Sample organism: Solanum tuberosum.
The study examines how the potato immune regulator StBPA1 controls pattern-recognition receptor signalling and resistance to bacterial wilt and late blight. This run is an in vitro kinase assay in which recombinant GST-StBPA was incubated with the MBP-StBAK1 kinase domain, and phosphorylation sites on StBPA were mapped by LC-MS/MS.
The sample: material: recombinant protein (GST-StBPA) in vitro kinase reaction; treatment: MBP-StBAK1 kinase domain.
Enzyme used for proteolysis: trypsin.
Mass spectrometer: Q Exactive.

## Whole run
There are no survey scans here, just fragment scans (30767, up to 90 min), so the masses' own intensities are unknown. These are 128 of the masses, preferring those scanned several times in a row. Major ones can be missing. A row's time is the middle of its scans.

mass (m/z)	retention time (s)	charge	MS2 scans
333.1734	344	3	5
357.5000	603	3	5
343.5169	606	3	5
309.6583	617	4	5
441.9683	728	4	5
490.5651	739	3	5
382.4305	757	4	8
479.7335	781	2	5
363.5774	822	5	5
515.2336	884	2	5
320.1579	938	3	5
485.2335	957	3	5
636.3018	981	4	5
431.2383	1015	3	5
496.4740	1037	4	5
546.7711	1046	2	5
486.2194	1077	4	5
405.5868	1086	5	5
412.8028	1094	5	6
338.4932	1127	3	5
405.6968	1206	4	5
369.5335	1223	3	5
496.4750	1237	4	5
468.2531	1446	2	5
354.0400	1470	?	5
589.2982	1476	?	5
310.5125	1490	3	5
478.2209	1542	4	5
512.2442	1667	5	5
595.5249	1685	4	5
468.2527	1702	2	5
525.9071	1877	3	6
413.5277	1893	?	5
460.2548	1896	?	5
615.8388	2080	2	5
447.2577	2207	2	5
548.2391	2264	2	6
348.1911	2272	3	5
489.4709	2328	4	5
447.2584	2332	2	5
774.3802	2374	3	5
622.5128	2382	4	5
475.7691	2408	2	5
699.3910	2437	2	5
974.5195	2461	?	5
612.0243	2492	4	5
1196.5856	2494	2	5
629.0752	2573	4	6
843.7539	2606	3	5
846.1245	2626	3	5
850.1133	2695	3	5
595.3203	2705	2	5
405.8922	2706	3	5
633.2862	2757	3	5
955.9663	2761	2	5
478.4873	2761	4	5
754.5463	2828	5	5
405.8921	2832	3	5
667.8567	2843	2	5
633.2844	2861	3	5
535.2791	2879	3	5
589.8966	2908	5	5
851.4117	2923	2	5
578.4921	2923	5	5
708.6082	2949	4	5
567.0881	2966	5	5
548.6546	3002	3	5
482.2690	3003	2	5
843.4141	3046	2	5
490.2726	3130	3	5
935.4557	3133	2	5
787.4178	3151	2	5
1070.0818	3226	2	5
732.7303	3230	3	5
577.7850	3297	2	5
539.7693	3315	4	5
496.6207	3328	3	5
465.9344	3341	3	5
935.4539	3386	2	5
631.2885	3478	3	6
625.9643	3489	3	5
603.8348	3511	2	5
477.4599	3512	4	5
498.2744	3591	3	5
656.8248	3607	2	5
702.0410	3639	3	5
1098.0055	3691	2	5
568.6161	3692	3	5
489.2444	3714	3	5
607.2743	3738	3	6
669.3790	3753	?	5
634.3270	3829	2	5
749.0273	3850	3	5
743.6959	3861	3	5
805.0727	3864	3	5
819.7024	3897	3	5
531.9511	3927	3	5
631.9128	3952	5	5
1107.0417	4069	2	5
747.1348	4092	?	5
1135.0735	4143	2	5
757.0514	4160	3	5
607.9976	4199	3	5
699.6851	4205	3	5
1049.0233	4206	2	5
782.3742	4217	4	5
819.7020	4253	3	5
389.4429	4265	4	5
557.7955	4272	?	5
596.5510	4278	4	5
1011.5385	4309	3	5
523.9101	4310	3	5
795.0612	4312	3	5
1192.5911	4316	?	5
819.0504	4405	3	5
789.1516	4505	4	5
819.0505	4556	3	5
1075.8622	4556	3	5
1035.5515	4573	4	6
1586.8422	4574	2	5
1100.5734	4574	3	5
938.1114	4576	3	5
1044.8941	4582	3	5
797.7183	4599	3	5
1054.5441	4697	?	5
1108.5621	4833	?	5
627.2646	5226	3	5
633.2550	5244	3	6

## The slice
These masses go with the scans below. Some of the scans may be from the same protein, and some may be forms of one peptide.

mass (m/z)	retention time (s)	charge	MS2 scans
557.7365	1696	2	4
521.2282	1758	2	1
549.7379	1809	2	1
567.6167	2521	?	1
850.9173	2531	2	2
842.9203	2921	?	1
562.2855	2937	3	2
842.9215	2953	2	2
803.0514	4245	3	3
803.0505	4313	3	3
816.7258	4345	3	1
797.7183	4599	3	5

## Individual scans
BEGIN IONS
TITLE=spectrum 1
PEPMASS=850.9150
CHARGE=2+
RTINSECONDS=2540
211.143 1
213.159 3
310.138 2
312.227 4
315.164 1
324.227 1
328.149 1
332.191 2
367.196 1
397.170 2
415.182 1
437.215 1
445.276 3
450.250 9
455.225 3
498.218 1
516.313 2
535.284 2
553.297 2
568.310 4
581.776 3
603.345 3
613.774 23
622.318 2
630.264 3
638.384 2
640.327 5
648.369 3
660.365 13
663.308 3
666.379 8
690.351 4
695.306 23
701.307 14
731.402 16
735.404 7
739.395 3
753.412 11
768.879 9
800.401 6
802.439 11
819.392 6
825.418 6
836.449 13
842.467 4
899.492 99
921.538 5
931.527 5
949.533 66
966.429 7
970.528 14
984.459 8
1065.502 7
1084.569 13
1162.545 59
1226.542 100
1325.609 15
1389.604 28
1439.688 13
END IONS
Leading candidate: VLVYPYM(+15.99)ENGSVASR
Conf.: strong
Also possible: nothing close
Source protein: non-specific serine/threonine protein kinase (SERK3A, A0A060IW76)
Matched peaks: 213.16 b2, 312.23 b3, 315.16 int GSVA, 581.78 y11-CH4SO^2, 613.77 y11^2, 663.31 y12-CH4SO^2, 690.35 y7, 695.31 y12^2, 735.40 b6, 819.39 y8, 966.43 y9, 1162.55 y11-CH4SO, 1226.54 y11, 1325.61 y12-CH4SO, 1389.60 y12, 1439.69 b13

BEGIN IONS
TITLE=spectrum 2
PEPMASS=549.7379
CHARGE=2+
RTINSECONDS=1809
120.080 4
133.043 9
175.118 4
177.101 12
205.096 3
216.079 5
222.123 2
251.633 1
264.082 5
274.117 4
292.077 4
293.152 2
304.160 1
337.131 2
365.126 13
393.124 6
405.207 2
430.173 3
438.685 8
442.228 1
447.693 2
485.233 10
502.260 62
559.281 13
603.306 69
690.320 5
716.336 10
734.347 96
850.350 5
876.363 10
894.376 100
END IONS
Leading candidate: GFC(+57.02)MTPTER
Conf.: very strong
Also possible: nothing close
Source protein: non-specific serine/threonine protein kinase (SERK3A, A0A060IW76)
Matched peaks: 120.08 immonium F, 133.04 immonium C(cam), 175.12 y1, 177.10 a2, 205.10 b2, 251.63 y4^2, 264.08 int C(+57.02)M-CO, 292.08 int C(+57.02)M, 293.15 y5-H2O^2, 304.16 y2, 337.13 a3, 365.13 b3, 393.12 int C(+57.02)MT, 405.21 y3, 438.69 y7-H2O^2, 447.69 y7^2, 485.23 y4-NH3, 502.26 y4, 603.31 y5, 716.34 y6-H2O, 734.35 y6, 876.36 y7-H2O, 894.38 y7

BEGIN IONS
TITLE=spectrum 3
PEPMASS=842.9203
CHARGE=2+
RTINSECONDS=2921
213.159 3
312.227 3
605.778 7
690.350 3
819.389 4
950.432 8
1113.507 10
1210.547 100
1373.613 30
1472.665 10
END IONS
Relative to scan 1, the neutral mass is about 15.99 Da lighter. Recurring here: that scan's b2, b3, y7 and y8. Shifted by that mass, divided by the ion's charge: scan 1's y9 to 950.43, y11 to 1210.55, y11^2 to 605.78, y12 to 1373.61.
Leading candidate: VLVYPYMENGSVASR
Conf.: very strong
Also possible: nothing close
Source protein: non-specific serine/threonine protein kinase (SERK3A, A0A060IW76)
Matched peaks: 213.16 b2, 312.23 b3, 605.78 y11^2, 690.35 y7, 819.39 y8, 950.43 y9, 1210.55 y11, 1373.61 y12

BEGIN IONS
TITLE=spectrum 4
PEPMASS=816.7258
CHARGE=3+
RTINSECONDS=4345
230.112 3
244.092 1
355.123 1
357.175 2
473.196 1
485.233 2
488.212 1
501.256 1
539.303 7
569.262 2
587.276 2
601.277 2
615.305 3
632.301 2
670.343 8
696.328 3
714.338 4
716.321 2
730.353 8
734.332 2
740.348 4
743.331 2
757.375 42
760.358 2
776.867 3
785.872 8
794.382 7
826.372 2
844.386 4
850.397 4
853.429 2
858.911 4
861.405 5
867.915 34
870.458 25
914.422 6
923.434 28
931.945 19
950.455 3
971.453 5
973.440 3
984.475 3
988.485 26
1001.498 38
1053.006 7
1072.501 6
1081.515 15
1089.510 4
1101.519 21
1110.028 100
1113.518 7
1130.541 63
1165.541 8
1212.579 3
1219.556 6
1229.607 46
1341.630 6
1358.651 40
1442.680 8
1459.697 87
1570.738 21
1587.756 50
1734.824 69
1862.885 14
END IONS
Leading candidate: TQGGELQFQTEVEMISMAVH(+57.02)R
Conf.: moderate
Also possible: nothing close
Source protein: non-specific serine/threonine protein kinase (SERK3A, A0A060IW76), if the peptide is right
Matched peaks: 230.11 b2, 244.09 int GGE, 357.18 int GGEL, 473.20 b5, 501.26 y8^2, 539.30 y4, 615.31 y10^2, 670.34 y5, 696.33 b7-H2O, 714.34 b7, 730.35 y12^2, 740.35 y6-NH3, 757.38 y6, 785.87 y13-NH3^2, 794.38 y13^2, 844.39 b8-NH3, 853.43 y7-NH3, 858.91 y14-H2O^2, 861.41 b8, 867.92 y14^2, 870.46 y7, 923.43 y15-NH3^2, 931.95 y15^2, 971.45 b9-H2O, 984.48 y8-NH3, 988.49 y16^2, 1001.50 y8, 1053.01 y17^2, 1072.50 b10-H2O, 1081.52 y18^2, 1101.52 y19-NH3^2, 1110.03 y19^2, 1113.52 y9-NH3, 1130.54 y9, 1165.54 y20-NH3^2, 1212.58 y10-NH3, 1219.56 b11, 1229.61 y10, 1341.63 y11-NH3, 1358.65 y11, 1442.68 y12-NH3, 1459.70 y12, 1570.74 y13-NH3, 1587.76 y13, 1734.82 y14, 1862.89 y15

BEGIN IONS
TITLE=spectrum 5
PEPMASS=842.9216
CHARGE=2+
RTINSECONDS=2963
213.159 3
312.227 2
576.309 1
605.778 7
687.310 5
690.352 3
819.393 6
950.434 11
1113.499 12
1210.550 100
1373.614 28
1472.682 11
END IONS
Same precursor as scan 3. Recurring here: scan 3's b2, b3, y7, y8, y9, y11, y11^2 and y12.
Leading candidate: VLVYPYMENGSVASR
Conf.: very strong
Also possible: nothing close
Source protein: non-specific serine/threonine protein kinase (SERK3A, A0A060IW76)
Matched peaks: 213.16 b2, 312.23 b3, 576.31 y6, 605.78 y11^2, 687.31 y12^2, 690.35 y7, 819.39 y8, 950.43 y9, 1113.50 y10, 1210.55 y11, 1373.61 y12, 1472.68 y13

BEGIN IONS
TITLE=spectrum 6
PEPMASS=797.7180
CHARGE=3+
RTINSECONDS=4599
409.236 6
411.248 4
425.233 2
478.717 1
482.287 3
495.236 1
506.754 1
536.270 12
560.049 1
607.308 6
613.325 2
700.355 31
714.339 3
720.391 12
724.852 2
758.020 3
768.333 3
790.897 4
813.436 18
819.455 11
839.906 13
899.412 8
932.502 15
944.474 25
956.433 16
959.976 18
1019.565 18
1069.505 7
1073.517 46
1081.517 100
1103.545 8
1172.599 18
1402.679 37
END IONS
Leading candidate: TQGGELQFQTEVEMISMAVHR
Conf.: very strong
Also possible: nothing close
Source protein: non-specific serine/threonine protein kinase (SERK3A, A0A060IW76)
Matched peaks: 411.25 y3, 482.29 y4, 613.33 y5, 700.36 y6, 714.34 b7, 813.44 y7, 944.47 y8, 959.98 y16^2, 1073.52 y9, 1081.52 y19^2, 1172.60 y10, 1402.68 y12

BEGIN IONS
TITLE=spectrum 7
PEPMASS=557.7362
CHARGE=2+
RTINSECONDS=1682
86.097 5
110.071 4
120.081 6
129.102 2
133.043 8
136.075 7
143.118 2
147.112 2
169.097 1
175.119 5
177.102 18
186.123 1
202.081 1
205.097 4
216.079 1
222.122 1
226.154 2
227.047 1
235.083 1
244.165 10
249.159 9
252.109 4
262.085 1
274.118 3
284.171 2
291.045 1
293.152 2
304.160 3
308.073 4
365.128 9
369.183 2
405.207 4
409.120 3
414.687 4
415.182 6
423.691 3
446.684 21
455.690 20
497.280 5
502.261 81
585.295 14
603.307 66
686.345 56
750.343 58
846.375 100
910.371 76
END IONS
Against scan 2, this peptide measures about 16.00 Da heavier. Shared peaks include scan 2's b2, b3, y1, y2, y3, y4 and y5. Moved by the same mass, divided by the ion's charge: scan 2's y6 to 750.34, y7 to 910.37, y7^2 to 455.69.
Leading candidate: GFC(+57.02)M(+15.99)TPTER
Conf.: very strong
Also possible: nothing close
Source protein: non-specific serine/threonine protein kinase (SERK3A, A0A060IW76)
Matched peaks: 120.08 immonium F, 133.04 immonium C(cam), 175.12 y1, 177.10 a2, 205.10 b2, 293.15 y5-H2O^2, 304.16 y2, 308.07 int C(+57.02)M(+15.99), 365.13 b3, 405.21 y3, 409.12 int C(+57.02)M(+15.99)T, 423.69 y7-CH4SO^2, 446.68 y7-H2O^2, 455.69 y7^2, 502.26 y4, 585.30 y5-H2O, 603.31 y5, 686.35 y6-CH4SO, 750.34 y6, 846.38 y7-CH4SO, 910.37 y7

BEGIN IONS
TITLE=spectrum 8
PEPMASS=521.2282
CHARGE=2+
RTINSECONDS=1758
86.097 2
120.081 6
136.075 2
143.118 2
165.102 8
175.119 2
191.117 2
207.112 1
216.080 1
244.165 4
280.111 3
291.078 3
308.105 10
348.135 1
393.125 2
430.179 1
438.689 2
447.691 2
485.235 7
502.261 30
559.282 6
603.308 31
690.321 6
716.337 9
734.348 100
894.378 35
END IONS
Against scan 2, the neutral mass is about 57.02 Da lighter. The peaks in common include scan 2's y1, y4, y5, y6, y7 and y7^2. Moved by the same mass: scan 2's b3 to 308.11 (b2 here).
Leading candidate: FC(+57.02)MTPTER
Conf.: very strong
Also possible: nothing close
Source protein: non-specific serine/threonine protein kinase (SERK3A, A0A060IW76)
Matched peaks: 120.08 immonium F, 175.12 y1, 280.11 a2, 308.11 b2, 393.13 int C(+57.02)MT, 438.69 y7-H2O^2, 447.69 y7^2, 485.24 y4-NH3, 502.26 y4, 603.31 y5, 716.34 y6-H2O, 734.35 y6, 894.38 y7

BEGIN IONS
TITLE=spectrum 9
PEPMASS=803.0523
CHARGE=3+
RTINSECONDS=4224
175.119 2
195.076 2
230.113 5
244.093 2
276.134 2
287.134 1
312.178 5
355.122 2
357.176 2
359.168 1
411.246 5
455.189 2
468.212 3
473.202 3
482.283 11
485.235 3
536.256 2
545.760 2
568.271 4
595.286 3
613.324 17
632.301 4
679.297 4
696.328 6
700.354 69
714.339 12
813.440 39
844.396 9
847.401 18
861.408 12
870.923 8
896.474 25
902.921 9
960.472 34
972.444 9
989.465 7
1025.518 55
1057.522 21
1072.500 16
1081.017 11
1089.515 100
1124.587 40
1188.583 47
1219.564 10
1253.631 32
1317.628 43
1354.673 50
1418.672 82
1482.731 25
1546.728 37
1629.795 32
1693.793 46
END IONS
Compared with scan 6, this peptide measures about 16.00 Da heavier. Recurring here: scan 6's b7, y3, y4, y5, y6 and y7. Moved by the same mass: scan 6's y8 to 960.47, y9 to 1089.52, y10 to 1188.58, y12 to 1418.67.
Leading candidate: TQGGELQFQTEVEM(+15.99)ISMAVHR
Conf.: very strong
Also possible: nothing close
Source protein: non-specific serine/threonine protein kinase (SERK3A, A0A060IW76)
Matched peaks: 175.12 y1, 230.11 b2, 244.09 int GGE, 276.13 int QF, 287.13 b3, 312.18 y2, 357.18 int GGEL, 411.25 y3, 455.19 b5-H2O, 473.20 b5, 482.28 y4, 536.26 y9-H2O^2, 568.27 b6-H2O, 613.32 y5, 696.33 b7-H2O, 700.35 y6, 714.34 b7, 813.44 y7, 847.40 y14^2, 861.41 b8, 896.47 y8-CH4SO, 902.92 y15-NH3^2, 960.47 y8, 972.44 b9-NH3, 989.47 b9, 1025.52 y9-CH4SO, 1072.50 b10-H2O, 1089.52 y9, 1124.59 y10-CH4SO, 1188.58 y10, 1219.56 b11, 1253.63 y11-CH4SO, 1317.63 y11, 1354.67 y12-CH4SO, 1418.67 y12, 1482.73 y13-CH4SO, 1546.73 y13, 1629.80 y14-CH4SO, 1693.79 y14

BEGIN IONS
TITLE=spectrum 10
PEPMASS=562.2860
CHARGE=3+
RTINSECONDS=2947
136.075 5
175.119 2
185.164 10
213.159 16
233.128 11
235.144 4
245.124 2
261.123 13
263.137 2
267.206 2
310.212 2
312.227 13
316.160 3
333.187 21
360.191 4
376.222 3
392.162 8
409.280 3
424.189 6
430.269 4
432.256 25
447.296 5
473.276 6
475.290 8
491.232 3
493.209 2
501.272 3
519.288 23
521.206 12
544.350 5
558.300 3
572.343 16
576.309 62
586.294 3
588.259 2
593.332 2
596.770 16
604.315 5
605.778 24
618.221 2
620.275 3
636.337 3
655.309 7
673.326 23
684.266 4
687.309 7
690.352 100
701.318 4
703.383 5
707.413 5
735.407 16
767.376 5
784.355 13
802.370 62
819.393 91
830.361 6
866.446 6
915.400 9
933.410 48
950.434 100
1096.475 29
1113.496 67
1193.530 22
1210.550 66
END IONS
Same neutral mass as scan 5, at another charge and at about the same time. Recurring here: that scan's y6, y7, y8, y9, y10, y11, y11^2 and y12^2.
Leading candidate: VLVYPYMENGSVASR
Conf.: very strong
Also possible: nothing close
Source protein: non-specific serine/threonine protein kinase (SERK3A, A0A060IW76)
Matched peaks: 136.08 immonium Y, 175.12 y1, 185.16 a2, 213.16 b2, 233.13 int YP-CO, 235.14 int VY-CO, 245.12 y2-NH3, 261.12 int YP, 263.14 int VY, 312.23 b3, 316.16 y3-NH3, 333.19 y3, 360.19 int VYP, 376.22 int LVY, 392.16 int PYM, 432.26 y4, 447.30 a4, 473.28 int LVYP, 475.29 b4, 501.27 y5-H2O, 519.29 y5, 521.21 int PYME, 544.35 a5, 558.30 y6-H2O, 572.34 b5, 576.31 y6, 596.77 y11-H2O^2, 605.78 y11^2, 673.33 y7-NH3, 687.31 y12^2, 690.35 y7, 707.41 a6, 735.41 b6, 802.37 y8-NH3, 819.39 y8, 866.45 b7, 933.41 y9-NH3, 950.43 y9, 1096.48 y10-NH3, 1113.50 y10, 1193.53 y11-NH3, 1210.55 y11

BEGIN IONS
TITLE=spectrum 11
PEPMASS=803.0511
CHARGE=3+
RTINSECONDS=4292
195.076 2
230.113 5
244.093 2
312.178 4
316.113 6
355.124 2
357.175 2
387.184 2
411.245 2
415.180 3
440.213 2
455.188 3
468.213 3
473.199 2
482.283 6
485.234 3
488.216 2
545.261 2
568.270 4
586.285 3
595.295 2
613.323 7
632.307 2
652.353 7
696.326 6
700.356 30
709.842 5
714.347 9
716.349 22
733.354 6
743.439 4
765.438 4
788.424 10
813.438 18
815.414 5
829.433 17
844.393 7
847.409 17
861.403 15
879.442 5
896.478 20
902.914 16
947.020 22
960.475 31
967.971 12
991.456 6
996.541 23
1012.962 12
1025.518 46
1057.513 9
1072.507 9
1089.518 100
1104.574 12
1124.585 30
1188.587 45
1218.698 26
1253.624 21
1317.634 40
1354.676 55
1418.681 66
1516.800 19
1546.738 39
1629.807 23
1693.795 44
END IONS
The same precursor as scan 9. Recurring here: that scan's y8, y9, y10, y11, y12, y13, y14 and y14^2.
Leading candidate: TQGGELQFQTEVEM(+15.99)ISMAVHR
Conf.: strong
Also possible: TQGGELQFQTEVEMISM(+15.99)AVHR [very weak]
Same sequence; the site is what is uncertain.
Source protein: non-specific serine/threonine protein kinase (SERK3A, A0A060IW76)
Matched peaks under the best match: 230.11 b2, 244.09 int GGE, 312.18 y2, 357.18 int GGEL, 411.25 y3, 455.19 b5-H2O, 473.20 b5, 482.28 y4, 545.26 y9^2, 568.27 b6-H2O, 586.29 b6, 613.32 y5, 696.33 b7-H2O, 700.36 y6, 709.84 y12^2, 714.35 b7, 813.44 y7, 844.39 b8-NH3, 847.41 y14^2, 861.40 b8, 896.48 y8-CH4SO, 902.91 y15-NH3^2, 960.48 y8, 967.97 y16^2, 1025.52 y9-CH4SO, 1072.51 b10-H2O, 1089.52 y9, 1124.59 y10-CH4SO, 1188.59 y10, 1253.62 y11-CH4SO, 1317.63 y11, 1354.68 y12-CH4SO, 1418.68 y12, 1546.74 y13, 1629.81 y14-CH4SO, 1693.80 y14

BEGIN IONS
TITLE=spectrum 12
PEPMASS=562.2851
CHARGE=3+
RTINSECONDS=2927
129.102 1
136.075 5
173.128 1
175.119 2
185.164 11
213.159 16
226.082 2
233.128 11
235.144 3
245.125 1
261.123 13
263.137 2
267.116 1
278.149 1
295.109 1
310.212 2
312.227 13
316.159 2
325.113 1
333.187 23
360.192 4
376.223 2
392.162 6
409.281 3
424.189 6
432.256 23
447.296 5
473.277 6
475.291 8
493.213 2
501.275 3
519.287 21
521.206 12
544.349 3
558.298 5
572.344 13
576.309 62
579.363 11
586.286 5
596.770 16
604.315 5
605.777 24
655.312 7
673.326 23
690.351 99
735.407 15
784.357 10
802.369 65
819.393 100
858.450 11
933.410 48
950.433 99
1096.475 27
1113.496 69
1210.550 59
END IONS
The same precursor as scan 10 and at about the same time. Recurring here: that scan's y5, y6, y7, y8, y9, y10, y11 and y11^2.
Leading candidate: VLVYPYMENGSVASR
Conf.: very strong
Also possible: nothing close
Source protein: non-specific serine/threonine protein kinase (SERK3A, A0A060IW76)
Matched peaks: 136.08 immonium Y, 175.12 y1, 185.16 a2, 213.16 b2, 233.13 int YP-CO, 235.14 int VY-CO, 245.13 y2-NH3, 261.12 int YP, 263.14 int VY, 267.12 int YM-CO, 295.11 int YM, 312.23 b3, 316.16 y3-NH3, 333.19 y3, 360.19 int VYP, 376.22 int LVY, 392.16 int PYM, 424.19 int YPY, 432.26 y4, 447.30 a4, 473.28 int LVYP, 475.29 b4, 501.28 y5-H2O, 519.29 y5, 521.21 int PYME, 544.35 a5, 558.30 y6-H2O, 572.34 b5, 576.31 y6, 596.77 y11-H2O^2, 605.78 y11^2, 673.33 y7-NH3, 690.35 y7, 735.41 b6, 802.37 y8-NH3, 819.39 y8, 933.41 y9-NH3, 950.43 y9, 1096.48 y10-NH3, 1113.50 y10, 1210.55 y11

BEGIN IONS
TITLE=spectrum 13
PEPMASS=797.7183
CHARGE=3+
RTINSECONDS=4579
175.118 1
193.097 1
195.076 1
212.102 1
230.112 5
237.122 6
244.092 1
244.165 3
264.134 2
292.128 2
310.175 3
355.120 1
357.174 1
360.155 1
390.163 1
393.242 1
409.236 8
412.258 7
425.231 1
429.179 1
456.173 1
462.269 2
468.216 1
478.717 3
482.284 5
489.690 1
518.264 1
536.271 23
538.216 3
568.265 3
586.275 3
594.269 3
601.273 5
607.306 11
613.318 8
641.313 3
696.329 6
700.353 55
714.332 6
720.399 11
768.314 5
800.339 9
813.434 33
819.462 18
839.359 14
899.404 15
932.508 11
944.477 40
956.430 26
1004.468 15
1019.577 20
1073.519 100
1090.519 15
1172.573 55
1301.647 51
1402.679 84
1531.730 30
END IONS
Same precursor as scan 6 and at about the same time. The peaks in common include scan 6's y4, y5, y6, y7, y8, y9, y10 and y12.
Leading candidate: TQGGELQFQTEVEMISMAVHR
Conf.: very strong
Also possible: nothing close
Source protein: non-specific serine/threonine protein kinase (SERK3A, A0A060IW76)
Matched peaks: 175.12 y1, 212.10 b2-H2O, 230.11 b2, 244.09 int GGE, 357.17 int GGEL, 360.16 int VEM, 456.17 b5-NH3, 482.28 y4, 568.27 b6-H2O, 586.28 b6, 613.32 y5, 696.33 b7-H2O, 700.35 y6, 714.33 b7, 813.43 y7, 944.48 y8, 1073.52 y9, 1090.52 b10, 1172.57 y10, 1301.65 y11, 1402.68 y12

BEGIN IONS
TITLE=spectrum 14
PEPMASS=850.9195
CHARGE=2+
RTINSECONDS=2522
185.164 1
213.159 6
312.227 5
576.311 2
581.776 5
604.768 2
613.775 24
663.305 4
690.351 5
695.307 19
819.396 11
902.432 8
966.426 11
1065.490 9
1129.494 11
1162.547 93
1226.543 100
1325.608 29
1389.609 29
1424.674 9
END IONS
The same precursor as scan 1 and at about the same time. Recurring here: that scan's b3, y7, y8, y9, y11, y11^2, y12 and y12^2.
Leading candidate: VLVYPYM(+15.99)ENGSVASR
Conf.: very strong
Also possible: nothing close
Source protein: non-specific serine/threonine protein kinase (SERK3A, A0A060IW76)
Matched peaks: 185.16 a2, 213.16 b2, 312.23 b3, 576.31 y6, 581.78 y11-CH4SO^2, 604.77 y11-H2O^2, 613.78 y11^2, 663.31 y12-CH4SO^2, 690.35 y7, 695.31 y12^2, 819.40 y8, 902.43 y9-CH4SO, 966.43 y9, 1065.49 y10-CH4SO, 1129.49 y10, 1162.55 y11-CH4SO, 1226.54 y11, 1325.61 y12-CH4SO, 1389.61 y12, 1424.67 y13-CH4SO

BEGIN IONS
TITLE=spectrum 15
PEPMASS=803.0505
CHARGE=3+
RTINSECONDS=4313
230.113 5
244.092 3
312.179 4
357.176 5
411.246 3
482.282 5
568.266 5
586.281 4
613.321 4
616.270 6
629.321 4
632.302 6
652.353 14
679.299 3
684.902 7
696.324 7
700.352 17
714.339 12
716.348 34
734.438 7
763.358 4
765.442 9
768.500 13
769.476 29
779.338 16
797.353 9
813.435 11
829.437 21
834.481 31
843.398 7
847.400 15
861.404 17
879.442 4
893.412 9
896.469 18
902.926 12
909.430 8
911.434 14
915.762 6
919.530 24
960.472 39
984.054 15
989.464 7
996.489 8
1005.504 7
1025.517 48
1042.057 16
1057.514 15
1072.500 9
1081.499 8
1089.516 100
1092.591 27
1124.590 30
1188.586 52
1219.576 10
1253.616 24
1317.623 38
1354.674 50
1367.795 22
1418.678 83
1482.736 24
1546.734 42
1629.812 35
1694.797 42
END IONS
Same precursor as scan 11 and at about the same time. A modification may sit on another residue here, which would move the fragments between the two sites. The peaks in common include that scan's y4, y8, y9, y10, y11, y12, y13 and y14^2.
Leading candidate: TQGGELQFQTEVEMISM(+15.99)AVHR
Conf.: moderate
Also possible: TQGGELQFQTEVEM(+15.99)ISMAVHR [very weak]
Same sequence; the site is what is uncertain.
Source protein: non-specific serine/threonine protein kinase (SERK3A, A0A060IW76)
Matched peaks under the best match: 230.11 b2, 244.09 int GGE, 312.18 y2, 357.18 int GGEL, 411.25 y3, 482.28 y4, 568.27 b6-H2O, 586.28 b6, 629.32 y5, 652.35 y6-CH4SO, 696.32 b7-H2O, 714.34 b7, 716.35 y6, 829.44 y7, 843.40 b8-H2O, 847.40 y14^2, 861.40 b8, 896.47 y8-CH4SO, 902.93 y15-NH3^2, 911.43 y15^2, 960.47 y8, 989.46 b9, 1025.52 y9-CH4SO, 1072.50 b10-H2O, 1089.52 y9, 1124.59 y10-CH4SO, 1188.59 y10, 1317.62 y11, 1354.67 y12-CH4SO, 1418.68 y12, 1482.74 y13-CH4SO, 1546.73 y13, 1629.81 y14-CH4SO

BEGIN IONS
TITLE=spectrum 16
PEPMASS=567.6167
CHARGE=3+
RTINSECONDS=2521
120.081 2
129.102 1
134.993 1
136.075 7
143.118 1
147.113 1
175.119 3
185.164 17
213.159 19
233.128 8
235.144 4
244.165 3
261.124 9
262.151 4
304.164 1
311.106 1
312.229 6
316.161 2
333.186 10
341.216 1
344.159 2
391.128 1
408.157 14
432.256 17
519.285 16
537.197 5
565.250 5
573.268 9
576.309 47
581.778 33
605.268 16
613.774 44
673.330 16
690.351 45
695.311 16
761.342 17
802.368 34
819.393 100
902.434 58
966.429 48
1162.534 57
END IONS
The same neutral mass as scan 14, at another charge and at about the same time. The peaks in common include scan 14's b2, b3, y6, y7, y8, y9, y11^2 and y12^2.
Leading candidate: VLVYPYM(+15.99)ENGSVASR
Conf.: very strong
Also possible: nothing close
Source protein: non-specific serine/threonine protein kinase (SERK3A, A0A060IW76)
Matched peaks: 136.08 immonium Y, 175.12 y1, 185.16 a2, 213.16 b2, 233.13 int YP-CO, 261.12 int YP, 262.15 y2, 311.11 int YM(+15.99), 312.23 b3, 316.16 y3-NH3, 333.19 y3, 391.13 int M(+15.99)EN, 408.16 int PYM(+15.99), 432.26 y4, 519.29 y5, 537.20 int PYM(+15.99)E, 565.25 y10^2, 576.31 y6, 581.78 y11-CH4SO^2, 605.27 y11-NH3^2, 613.77 y11^2, 673.33 y7-NH3, 690.35 y7, 695.31 y12^2, 802.37 y8-NH3, 819.39 y8, 902.43 y9-CH4SO, 966.43 y9

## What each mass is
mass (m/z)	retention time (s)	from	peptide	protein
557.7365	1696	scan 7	GFC(+57.02)M(+15.99)TPTER	SERK3A
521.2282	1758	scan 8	FC(+57.02)MTPTER	SERK3A
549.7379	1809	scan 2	GFC(+57.02)MTPTER	SERK3A
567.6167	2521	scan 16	VLVYPYM(+15.99)ENGSVASR	SERK3A
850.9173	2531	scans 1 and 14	VLVYPYM(+15.99)ENGSVASR	SERK3A
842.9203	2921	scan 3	VLVYPYMENGSVASR	SERK3A
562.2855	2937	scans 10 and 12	VLVYPYMENGSVASR	SERK3A
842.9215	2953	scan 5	VLVYPYMENGSVASR	SERK3A
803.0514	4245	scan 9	TQGGELQFQTEVEM(+15.99)ISMAVHR	SERK3A
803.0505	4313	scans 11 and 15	TQGGELQFQTEVEM(+15.99)ISMAVHR (site uncertain)	SERK3A
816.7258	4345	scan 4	TQGGELQFQTEVEMISMAVH(+57.02)R (uncertain)	SERK3A, if the peptide is right
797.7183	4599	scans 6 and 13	TQGGELQFQTEVEMISMAVHR	SERK3A

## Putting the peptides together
- Scans 1, 2, 3, 5, 6, 7, 8, 9, 10, 11, 12, 13, 14, 15 and 16: 4 peptides of non-specific serine/threonine protein kinase (SERK3A, A0A060IW76). These scans cover residues 326-346 and 353-376 of its 615 residues. Scan 4 may belong here too.